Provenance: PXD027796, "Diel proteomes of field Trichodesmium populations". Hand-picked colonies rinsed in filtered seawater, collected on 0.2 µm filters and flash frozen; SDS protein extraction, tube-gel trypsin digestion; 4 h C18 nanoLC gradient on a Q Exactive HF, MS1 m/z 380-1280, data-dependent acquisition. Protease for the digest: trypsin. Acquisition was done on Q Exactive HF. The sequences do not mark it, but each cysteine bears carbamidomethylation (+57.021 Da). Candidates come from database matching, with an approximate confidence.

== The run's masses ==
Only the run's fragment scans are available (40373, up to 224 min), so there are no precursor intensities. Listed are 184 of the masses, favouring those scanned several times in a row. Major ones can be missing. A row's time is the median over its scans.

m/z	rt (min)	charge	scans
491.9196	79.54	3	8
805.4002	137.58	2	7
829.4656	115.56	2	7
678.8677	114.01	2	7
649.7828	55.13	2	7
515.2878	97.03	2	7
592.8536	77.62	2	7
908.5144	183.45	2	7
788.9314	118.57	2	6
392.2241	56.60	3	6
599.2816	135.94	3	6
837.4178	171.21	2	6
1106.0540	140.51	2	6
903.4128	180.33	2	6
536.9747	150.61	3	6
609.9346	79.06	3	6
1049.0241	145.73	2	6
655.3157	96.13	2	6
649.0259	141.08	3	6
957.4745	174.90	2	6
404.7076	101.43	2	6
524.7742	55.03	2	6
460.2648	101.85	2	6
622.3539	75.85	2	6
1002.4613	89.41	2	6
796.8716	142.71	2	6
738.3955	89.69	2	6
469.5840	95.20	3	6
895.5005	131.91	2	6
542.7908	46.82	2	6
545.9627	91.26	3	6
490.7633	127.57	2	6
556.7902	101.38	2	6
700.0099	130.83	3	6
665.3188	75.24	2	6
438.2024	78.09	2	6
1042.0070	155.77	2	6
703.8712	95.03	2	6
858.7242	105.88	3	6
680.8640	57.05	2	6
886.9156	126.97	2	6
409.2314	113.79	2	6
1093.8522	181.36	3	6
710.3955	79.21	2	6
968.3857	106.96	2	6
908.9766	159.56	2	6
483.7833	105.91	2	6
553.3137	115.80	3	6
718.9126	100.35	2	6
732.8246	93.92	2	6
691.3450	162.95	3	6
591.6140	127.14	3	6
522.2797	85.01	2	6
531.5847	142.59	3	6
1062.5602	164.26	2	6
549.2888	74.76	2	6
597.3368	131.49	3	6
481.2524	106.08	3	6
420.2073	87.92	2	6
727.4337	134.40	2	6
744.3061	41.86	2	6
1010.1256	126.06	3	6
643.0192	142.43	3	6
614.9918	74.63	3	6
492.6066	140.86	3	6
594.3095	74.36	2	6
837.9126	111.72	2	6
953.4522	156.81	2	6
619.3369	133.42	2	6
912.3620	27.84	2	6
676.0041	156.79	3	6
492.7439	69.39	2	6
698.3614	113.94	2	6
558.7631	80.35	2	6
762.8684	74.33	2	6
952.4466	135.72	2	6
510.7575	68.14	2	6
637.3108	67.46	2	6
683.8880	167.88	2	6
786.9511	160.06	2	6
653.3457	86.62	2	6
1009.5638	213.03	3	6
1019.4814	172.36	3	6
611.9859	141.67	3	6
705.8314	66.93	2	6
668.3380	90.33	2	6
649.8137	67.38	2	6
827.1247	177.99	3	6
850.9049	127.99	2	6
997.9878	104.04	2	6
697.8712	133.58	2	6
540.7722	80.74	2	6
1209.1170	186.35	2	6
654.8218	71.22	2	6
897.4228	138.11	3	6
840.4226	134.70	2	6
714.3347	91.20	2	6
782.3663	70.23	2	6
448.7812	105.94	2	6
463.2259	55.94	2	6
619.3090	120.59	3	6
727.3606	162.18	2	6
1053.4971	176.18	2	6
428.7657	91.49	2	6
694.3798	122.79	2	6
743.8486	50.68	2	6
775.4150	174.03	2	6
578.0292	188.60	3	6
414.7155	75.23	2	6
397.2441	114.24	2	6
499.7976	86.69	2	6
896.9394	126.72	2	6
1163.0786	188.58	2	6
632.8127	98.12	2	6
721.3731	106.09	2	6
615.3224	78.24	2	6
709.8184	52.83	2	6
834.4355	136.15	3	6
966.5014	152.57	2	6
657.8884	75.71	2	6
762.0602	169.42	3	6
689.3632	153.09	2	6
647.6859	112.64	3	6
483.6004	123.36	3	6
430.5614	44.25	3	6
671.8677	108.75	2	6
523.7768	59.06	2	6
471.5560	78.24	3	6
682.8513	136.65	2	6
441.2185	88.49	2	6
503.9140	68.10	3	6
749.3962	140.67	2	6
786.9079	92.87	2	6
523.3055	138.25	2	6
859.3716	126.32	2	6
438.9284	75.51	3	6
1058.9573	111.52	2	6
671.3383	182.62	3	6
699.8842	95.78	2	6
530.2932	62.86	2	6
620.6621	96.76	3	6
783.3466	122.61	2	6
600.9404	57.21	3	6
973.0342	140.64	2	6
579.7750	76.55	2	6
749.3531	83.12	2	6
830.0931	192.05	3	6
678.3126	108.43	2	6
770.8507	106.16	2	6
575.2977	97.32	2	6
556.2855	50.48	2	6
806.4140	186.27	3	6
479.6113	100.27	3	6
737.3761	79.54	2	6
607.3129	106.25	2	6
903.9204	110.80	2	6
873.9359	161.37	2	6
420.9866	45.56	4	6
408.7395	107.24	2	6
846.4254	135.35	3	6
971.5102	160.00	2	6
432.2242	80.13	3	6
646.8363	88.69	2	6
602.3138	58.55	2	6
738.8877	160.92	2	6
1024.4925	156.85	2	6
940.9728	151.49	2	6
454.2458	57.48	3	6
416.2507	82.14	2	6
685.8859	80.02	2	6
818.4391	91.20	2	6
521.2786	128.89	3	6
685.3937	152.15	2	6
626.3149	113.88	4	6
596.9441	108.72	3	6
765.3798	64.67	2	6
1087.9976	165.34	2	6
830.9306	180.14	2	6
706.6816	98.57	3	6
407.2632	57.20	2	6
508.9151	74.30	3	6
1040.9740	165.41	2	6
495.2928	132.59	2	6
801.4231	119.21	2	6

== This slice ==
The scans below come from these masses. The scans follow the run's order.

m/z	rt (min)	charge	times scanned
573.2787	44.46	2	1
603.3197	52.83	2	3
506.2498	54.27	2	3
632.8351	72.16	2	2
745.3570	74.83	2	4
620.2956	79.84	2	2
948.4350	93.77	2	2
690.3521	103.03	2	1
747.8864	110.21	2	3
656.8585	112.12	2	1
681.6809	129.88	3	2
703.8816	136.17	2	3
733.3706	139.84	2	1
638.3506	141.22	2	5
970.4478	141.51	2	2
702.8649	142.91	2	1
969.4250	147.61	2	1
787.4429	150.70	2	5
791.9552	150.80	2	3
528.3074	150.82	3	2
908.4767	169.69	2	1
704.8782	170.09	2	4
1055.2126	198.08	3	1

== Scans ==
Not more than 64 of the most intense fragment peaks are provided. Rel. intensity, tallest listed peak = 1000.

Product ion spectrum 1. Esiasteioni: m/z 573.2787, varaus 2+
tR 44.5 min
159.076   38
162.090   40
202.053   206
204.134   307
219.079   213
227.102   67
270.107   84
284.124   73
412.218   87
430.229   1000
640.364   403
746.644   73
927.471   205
Peptide call: AM[+15.9949]TGEPLPEGK, probability 90%
Assigned peaks: 204.134 y2 | 430.229 y4 | 640.364 y6 | 927.471 y9 | 219.079 b2 | 412.218 y4-H2O | 159.076 int TG | 227.102 int EP | 284.124 int GEP

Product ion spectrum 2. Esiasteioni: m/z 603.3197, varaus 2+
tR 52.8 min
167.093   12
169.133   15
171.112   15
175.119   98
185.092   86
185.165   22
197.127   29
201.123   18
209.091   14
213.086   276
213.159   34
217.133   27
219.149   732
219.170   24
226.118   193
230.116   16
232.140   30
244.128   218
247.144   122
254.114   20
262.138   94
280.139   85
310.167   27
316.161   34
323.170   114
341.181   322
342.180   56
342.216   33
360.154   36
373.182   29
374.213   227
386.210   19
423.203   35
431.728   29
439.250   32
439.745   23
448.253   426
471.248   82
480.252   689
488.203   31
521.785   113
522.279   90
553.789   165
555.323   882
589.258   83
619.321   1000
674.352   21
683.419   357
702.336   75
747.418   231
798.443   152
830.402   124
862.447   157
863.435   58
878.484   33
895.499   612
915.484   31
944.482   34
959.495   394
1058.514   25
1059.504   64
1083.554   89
Peptide call: VFPDKPVTM[+15.9949]R, probability 99%
Assigned peaks: 175.119 y1 | 423.203 y3 | 522.279 y4 | 619.321 y5 | 310.167 y5^2+ | 747.418 y6 | 374.213 y6^2+ | 862.447 y7 | 431.728 y7^2+ | 959.495 y8 | 480.252 y8^2+ | 553.789 y9^2+ | 247.144 b2 | 555.323 y5-CH4SO | 683.419 y6-CH4SO | 342.216 y6-CH4SO^2+ | 798.443 y7-CH4SO | 895.499 y8-CH4SO | 448.253 y8-CH4SO^2+ | 471.248 y8-H2O^2+ | 521.785 y9-CH4SO^2+ | 219.149 a2 | 169.133 int PV-CO | 185.092 int PD-CO | 197.127 int PV | 201.123 int VT | 213.086 int PD | 244.128 int DK | 341.181 int PDK | 360.154 int FPD

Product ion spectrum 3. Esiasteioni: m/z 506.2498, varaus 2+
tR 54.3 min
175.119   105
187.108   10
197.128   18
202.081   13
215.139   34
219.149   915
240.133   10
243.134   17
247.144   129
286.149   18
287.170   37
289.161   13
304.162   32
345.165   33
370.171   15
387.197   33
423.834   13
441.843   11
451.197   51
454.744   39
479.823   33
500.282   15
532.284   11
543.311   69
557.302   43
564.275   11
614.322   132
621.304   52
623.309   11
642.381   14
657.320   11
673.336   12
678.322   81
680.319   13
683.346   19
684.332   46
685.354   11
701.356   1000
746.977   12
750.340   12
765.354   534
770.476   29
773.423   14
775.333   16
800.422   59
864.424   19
Peptide call: FVSGGIM[+15.9949]ER, probability 99%
Assigned peaks: 175.119 y1 | 304.162 y2 | 451.197 y3 | 564.275 y4 | 621.304 y5 | 678.322 y6 | 765.354 y7 | 864.424 y8 | 247.144 b2 | 286.149 y2-H2O | 387.197 y3-CH4SO | 500.282 y4-CH4SO | 557.302 y5-CH4SO | 614.322 y6-CH4SO | 701.356 y7-CH4SO | 800.422 y8-CH4SO | 219.149 a2 | 187.108 int VS | 202.081 int SGG

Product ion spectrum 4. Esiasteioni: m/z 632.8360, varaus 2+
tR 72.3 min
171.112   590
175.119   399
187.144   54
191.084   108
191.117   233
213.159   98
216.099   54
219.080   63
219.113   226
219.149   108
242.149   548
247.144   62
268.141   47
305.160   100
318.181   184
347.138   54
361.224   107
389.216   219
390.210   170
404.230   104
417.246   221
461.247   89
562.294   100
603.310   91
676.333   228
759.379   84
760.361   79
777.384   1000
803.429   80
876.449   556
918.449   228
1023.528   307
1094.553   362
Peptide call: AVAFVTNTASQR, probability 99%
Assigned peaks: 175.119 y1 | 390.210 y3 | 461.247 y4 | 562.294 y5 | 676.333 y6 | 777.384 y7 | 876.449 y8 | 1023.528 y9 | 1094.553 y10 | 171.112 b2 | 242.149 b3 | 389.216 b4 | 759.379 y7-H2O | 760.361 y7-NH3 | 361.224 a4 | 191.117 int AF-CO | 216.099 int TN | 219.113 int AF | 219.149 int FV-CO | 247.144 int FV | 318.181 int VAF | 417.246 int VAFV

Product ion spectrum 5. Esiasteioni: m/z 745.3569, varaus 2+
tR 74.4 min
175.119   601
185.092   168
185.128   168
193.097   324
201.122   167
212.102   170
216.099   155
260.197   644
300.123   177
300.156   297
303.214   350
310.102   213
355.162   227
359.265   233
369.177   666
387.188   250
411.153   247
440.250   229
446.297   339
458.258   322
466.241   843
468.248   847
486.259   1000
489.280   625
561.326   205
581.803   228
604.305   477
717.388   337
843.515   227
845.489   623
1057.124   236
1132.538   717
Peptide call: no reliable match

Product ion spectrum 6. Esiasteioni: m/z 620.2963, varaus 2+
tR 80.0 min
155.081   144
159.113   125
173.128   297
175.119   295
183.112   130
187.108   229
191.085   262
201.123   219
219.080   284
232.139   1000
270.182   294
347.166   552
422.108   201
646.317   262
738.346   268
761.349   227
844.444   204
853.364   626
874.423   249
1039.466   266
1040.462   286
Peptide call: VTSVDLYDN[+0.9840]GR, probability 99%
Assigned peaks: 175.119 y1 | 232.139 y2 | 347.166 y3 | 738.346 y6 | 853.364 y7 | 1039.466 y9 | 201.123 b2 | 183.112 b2-H2O | 173.128 a2 | 159.113 int SV-CO | 187.108 int SV | 1040.462 y9 iso1

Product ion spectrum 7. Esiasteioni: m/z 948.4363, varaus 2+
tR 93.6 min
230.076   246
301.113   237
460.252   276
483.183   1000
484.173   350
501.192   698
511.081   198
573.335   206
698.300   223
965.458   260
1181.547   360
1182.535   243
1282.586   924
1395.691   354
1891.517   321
Peptide call: EADNAITSENYDLANQK, probability 90%
Assigned peaks: 460.252 y4 | 573.335 y5 | 965.458 y8 | 1181.547 y10 | 1282.586 y11 | 1395.691 y12 | 501.192 b5 | 483.183 b5-H2O | 484.173 b5-NH3 | 698.300 b7-NH3 | 230.076 int DN | 301.113 int ADN

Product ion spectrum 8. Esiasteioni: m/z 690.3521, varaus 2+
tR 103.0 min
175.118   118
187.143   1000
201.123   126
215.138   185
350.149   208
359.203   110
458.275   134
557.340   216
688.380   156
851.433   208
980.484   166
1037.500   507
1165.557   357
Peptide call: TIQGEYMVVRPS, probability 99%
Assigned peaks: 359.203 y3 | 458.275 y4 | 557.340 y5 | 688.380 y6 | 851.433 y7 | 980.484 y8 | 1037.500 y9 | 1165.557 y10 | 215.138 b2 | 187.143 a2

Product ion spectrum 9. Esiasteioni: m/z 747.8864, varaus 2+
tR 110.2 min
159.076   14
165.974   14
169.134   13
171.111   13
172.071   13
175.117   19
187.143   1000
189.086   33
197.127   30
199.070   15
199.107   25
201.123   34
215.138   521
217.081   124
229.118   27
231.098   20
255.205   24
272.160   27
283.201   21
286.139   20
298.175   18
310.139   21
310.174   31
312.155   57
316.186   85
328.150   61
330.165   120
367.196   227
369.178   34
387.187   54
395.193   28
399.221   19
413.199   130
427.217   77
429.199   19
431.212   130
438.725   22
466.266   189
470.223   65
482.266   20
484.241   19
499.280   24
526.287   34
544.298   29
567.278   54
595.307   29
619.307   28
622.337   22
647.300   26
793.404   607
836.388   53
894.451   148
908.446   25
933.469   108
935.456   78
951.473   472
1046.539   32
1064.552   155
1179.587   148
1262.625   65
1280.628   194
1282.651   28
Peptide call: TLSELGTPTEVGYK, probability 99%
Assigned peaks: 310.174 y2 | 367.196 y3 | 466.266 y4 | 595.307 y5 | 793.404 y7 | 894.451 y8 | 951.473 y9 | 1064.552 y10 | 1280.628 y12 | 215.138 b2 | 431.212 b4 | 544.298 b5 | 438.725 y8-H2O^2+ | 933.469 y9-H2O | 1046.539 y10-H2O | 1262.625 y12-H2O | 197.127 b2-H2O | 413.199 b4-H2O | 526.287 b5-H2O | 187.143 a2 | 159.076 int GT | 171.111 int LG | 189.086 int SE-CO | 199.070 int SE-H2O | 199.107 int TP | 201.123 int LS | 217.081 int SE | 229.118 int EV | 231.098 int TE | 272.160 int LGT | 286.139 int EVG | 310.139 int PTE-H2O | 312.155 int LSE-H2O | 328.150 int PTE | 330.165 int LSE | 387.187 int SELG | 427.217 int PTEV | 429.199 int TPTE | 484.241 int PTEVG | 647.300 int PTEVGY

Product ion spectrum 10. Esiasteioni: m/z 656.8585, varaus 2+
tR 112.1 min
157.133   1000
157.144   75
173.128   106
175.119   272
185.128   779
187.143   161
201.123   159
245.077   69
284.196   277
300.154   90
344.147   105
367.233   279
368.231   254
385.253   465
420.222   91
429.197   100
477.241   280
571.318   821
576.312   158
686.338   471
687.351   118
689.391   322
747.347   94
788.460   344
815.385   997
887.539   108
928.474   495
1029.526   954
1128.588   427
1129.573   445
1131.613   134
Peptide call: AIVTLEDGEPIR, probability 99%
Assigned peaks: 175.119 y1 | 385.253 y3 | 571.318 y5 | 686.338 y6 | 815.385 y7 | 1029.526 y9 | 1128.588 y10 | 185.128 b2 | 284.196 b3 | 368.231 y3-NH3 | 367.233 b4-H2O | 157.133 a2 | 173.128 int VT-CO | 201.123 int VT | 245.077 int ED

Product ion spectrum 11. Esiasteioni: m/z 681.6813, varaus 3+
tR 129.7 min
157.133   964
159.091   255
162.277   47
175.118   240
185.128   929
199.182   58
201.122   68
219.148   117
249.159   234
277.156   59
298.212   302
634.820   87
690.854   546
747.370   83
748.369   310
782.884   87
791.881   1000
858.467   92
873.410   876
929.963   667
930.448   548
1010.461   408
Peptide call: ALLYSDITR[+14.0157]PGGNMYTTR, probability 30%
Assigned peaks: 175.118 y1 | 690.854 y12^2+ | 748.369 y13^2+ | 791.881 y14^2+ | 873.410 y15^2+ | 929.963 y16^2+ | 185.128 b2 | 298.212 b3 | 782.884 y14-H2O^2+ | 157.133 a2 | 249.159 int LY-CO | 277.156 int LY

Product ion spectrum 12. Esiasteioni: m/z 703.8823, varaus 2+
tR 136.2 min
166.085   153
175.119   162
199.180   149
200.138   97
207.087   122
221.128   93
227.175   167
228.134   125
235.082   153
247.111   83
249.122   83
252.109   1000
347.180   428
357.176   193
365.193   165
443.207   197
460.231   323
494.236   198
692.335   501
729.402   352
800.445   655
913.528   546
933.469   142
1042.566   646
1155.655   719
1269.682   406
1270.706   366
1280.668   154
Peptide call: HNIEIAGLVPGMR, probability 99%
Assigned peaks: 175.119 y1 | 460.231 y4 | 729.402 y7 | 800.445 y8 | 913.528 y9 | 1042.566 y10 | 1155.655 y11 | 1269.682 y12 | 252.109 b2 | 365.193 b3 | 494.236 b4 | 443.207 y4-NH3 | 235.082 b2-NH3 | 347.180 b3-H2O | 200.138 int NI-CO | 228.134 int NI | 357.176 int NIE

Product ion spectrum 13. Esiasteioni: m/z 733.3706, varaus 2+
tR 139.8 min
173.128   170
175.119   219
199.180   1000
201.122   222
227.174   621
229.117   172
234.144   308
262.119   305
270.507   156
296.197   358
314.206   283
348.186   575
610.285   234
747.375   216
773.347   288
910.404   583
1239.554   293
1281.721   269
Peptide call: ILSIEHYFDNSK, probability 99%
Assigned peaks: 234.144 y2 | 348.186 y3 | 610.285 y5 | 773.347 y6 | 910.404 y7 | 1239.554 y10 | 227.174 b2 | 314.206 b3 | 296.197 b3-H2O | 199.180 a2 | 173.128 int LS-CO | 201.122 int LS

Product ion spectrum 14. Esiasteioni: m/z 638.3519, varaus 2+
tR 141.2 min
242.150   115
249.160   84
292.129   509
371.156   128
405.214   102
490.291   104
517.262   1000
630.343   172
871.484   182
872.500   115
Peptide call: GAYLLQLPGTDK, probability 90%
Assigned peaks: 517.262 y5 | 630.343 y6 | 871.484 y8 | 292.129 b3 | 405.214 b4 | 242.150 int LQ | 371.156 int PGTD

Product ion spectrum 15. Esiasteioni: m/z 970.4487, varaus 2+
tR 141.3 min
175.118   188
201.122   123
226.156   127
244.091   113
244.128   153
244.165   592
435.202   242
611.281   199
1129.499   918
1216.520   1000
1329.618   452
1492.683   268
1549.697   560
Peptide call: FDKGYISPYFATDMER, probability 90%
Assigned peaks: 175.118 y1 | 435.202 y3 | 1129.499 y9 | 1216.520 y10 | 1329.618 y11 | 1492.683 y12 | 1549.697 y13 | 611.281 b5 | 201.122 int IS | 244.128 int DK

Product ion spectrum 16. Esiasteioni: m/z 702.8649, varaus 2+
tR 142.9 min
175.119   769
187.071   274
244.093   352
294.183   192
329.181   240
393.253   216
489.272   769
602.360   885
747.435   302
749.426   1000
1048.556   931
Peptide call: GEGLGNQFLSNIR, probability 99%
Assigned peaks: 175.119 y1 | 489.272 y4 | 602.360 y5 | 749.426 y6 | 1048.556 y9 | 187.071 b2 | 244.093 b3

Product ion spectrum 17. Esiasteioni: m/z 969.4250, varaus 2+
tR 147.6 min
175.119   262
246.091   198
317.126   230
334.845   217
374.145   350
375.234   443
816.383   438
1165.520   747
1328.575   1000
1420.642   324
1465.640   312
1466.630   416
Peptide call: NMAGVHYFTDYYDSVR, probability 90%
Assigned peaks: 175.119 y1 | 1165.520 y9 | 1328.575 y10 | 1465.640 y11 | 246.091 b2 | 317.126 b3 | 374.145 b4

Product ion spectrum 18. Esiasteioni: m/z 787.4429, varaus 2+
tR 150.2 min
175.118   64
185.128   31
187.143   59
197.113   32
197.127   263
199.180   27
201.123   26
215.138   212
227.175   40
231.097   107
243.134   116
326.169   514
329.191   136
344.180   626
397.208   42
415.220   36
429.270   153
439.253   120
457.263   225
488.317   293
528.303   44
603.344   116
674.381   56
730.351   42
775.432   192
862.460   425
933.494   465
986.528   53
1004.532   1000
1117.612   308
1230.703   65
Peptide call: ITELIAAATSDLVTR, probability 99%
Assigned peaks: 175.118 y1 | 488.317 y4 | 603.344 y5 | 862.460 y8 | 933.494 y9 | 1004.532 y10 | 1117.612 y11 | 1230.703 y12 | 215.138 b2 | 344.180 b3 | 457.263 b4 | 986.528 y10-H2O | 197.127 b2-H2O | 326.169 b3-H2O | 439.253 b4-H2O | 187.143 a2 | 429.270 a4 | 185.128 int IA | 199.180 int LI-CO | 201.123 int VT | 227.175 int LI | 231.097 int TE | 243.134 int EL

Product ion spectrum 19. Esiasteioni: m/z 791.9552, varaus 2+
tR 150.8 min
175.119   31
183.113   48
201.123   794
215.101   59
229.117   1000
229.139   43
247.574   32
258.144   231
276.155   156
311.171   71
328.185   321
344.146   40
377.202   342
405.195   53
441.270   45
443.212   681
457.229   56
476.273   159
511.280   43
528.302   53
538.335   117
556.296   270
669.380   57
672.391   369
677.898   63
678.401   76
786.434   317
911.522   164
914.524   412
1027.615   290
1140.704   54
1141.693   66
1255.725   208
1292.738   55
Peptide call: DLVDIIKNPVVTEK, probability 99%
Assigned peaks: 276.155 y2 | 377.202 y3 | 476.273 y4 | 672.391 y6 | 786.434 y7 | 914.524 y8 | 1027.615 y9 | 1140.704 y10 | 1255.725 y11 | 677.898 y12^2+ | 229.117 b2 | 328.185 b3 | 443.212 b4 | 556.296 b5 | 669.380 b6 | 911.522 b8 | 258.144 y2-H2O | 201.123 a2 | 528.302 a5 | 215.101 int VD | 311.171 int NPV | 441.270 int LVDI | 678.401 y12^2+ iso1

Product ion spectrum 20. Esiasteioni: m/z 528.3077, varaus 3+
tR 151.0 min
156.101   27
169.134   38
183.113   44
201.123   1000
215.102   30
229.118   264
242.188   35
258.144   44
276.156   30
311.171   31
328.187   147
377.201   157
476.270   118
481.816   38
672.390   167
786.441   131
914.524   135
The same neutral mass as scan 19, at another charge and at about the same time. The peaks in common include scan 19's b2, b3, y2, y3, y4, y6, y7 and y8.
Peptide call: DLVDIIKNPVVTEK, probability 99%
Assigned peaks: 276.156 y2 | 377.201 y3 | 476.270 y4 | 672.390 y6 | 786.441 y7 | 914.524 y8 | 229.118 b2 | 328.187 b3 | 258.144 y2-H2O | 201.123 a2 | 215.102 int VD | 242.188 int IK | 311.171 int NPV

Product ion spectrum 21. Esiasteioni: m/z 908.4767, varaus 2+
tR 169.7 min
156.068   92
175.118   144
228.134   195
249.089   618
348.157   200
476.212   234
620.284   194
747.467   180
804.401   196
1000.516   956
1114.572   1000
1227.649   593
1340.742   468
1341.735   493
Peptide call: M[+15.9949]TVQLINPVAIEQGMR, probability 99%
Assigned peaks: 175.118 y1 | 620.284 y5 | 804.401 y7 | 1000.516 y9 | 1114.572 y10 | 1227.649 y11 | 1340.742 y12 | 249.089 b2 | 348.157 b3 | 476.212 b4 | 228.134 int VQ | 1341.735 y12 iso1

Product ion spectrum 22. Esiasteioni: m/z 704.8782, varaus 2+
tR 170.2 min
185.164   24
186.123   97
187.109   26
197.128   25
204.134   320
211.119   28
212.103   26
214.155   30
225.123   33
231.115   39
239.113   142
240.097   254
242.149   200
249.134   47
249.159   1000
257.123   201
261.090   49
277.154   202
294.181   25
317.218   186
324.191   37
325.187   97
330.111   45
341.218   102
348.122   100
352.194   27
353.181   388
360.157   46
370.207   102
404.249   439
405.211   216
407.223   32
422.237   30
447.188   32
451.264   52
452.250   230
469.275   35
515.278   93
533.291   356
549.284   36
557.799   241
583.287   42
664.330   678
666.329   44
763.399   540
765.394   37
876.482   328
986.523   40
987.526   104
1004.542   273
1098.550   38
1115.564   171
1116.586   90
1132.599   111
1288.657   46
Peptide call: YLQQLVMESLGK, probability 99%
Assigned peaks: 204.134 y2 | 317.218 y3 | 404.249 y4 | 533.291 y5 | 664.330 y6 | 763.399 y7 | 1004.542 y9 | 1132.599 y10 | 277.154 b2 | 405.211 b3 | 186.123 y2-H2O | 187.109 y2-NH3 | 515.278 y5-H2O | 986.523 y9-H2O | 1115.564 y10-NH3 | 557.799 y10-H2O^2+ | 249.159 a2 | 214.155 int LQ-CO | 231.115 int VM | 242.149 int LQ | 257.123 int QQ | 261.090 int ME | 330.111 int MES-H2O | 341.218 int QLV | 348.122 int MES | 360.157 int VME | 370.207 int LQQ | 447.188 int VMES | 469.275 int QQLV

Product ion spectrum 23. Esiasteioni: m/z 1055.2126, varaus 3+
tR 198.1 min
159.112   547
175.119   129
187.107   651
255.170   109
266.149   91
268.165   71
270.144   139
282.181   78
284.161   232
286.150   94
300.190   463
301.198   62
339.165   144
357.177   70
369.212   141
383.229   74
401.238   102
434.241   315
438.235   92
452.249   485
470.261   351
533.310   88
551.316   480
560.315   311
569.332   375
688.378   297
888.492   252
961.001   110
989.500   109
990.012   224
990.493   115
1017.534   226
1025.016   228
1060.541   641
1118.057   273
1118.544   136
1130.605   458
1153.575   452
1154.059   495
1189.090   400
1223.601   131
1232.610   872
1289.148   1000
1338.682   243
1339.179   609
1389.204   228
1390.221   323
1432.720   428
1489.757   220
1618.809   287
Peptide call: not identified

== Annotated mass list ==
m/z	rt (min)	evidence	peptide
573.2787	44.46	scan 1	AM[+15.9949]TGEPLPEGK
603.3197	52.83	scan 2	VFPDKPVTM[+15.9949]R
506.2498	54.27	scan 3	FVSGGIM[+15.9949]ER
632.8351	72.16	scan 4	AVAFVTNTASQR
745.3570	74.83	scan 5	unknown
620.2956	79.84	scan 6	VTSVDLYDN[+0.9840]GR
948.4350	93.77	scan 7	EADNAITSENYDLANQK
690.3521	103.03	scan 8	TIQGEYMVVRPS
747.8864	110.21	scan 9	TLSELGTPTEVGYK
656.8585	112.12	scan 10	AIVTLEDGEPIR
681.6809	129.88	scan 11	ALLYSDITR[+14.0157]PGGNMYTTR (only a guess)
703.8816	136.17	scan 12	HNIEIAGLVPGMR
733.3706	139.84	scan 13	ILSIEHYFDNSK
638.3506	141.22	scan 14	GAYLLQLPGTDK
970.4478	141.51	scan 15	FDKGYISPYFATDMER
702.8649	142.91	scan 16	GEGLGNQFLSNIR
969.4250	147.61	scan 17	NMAGVHYFTDYYDSVR
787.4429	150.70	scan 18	ITELIAAATSDLVTR
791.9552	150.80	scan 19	DLVDIIKNPVVTEK
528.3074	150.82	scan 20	DLVDIIKNPVVTEK
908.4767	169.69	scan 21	M[+15.9949]TVQLINPVAIEQGMR
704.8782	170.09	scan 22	YLQQLVMESLGK
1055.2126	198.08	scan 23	unknown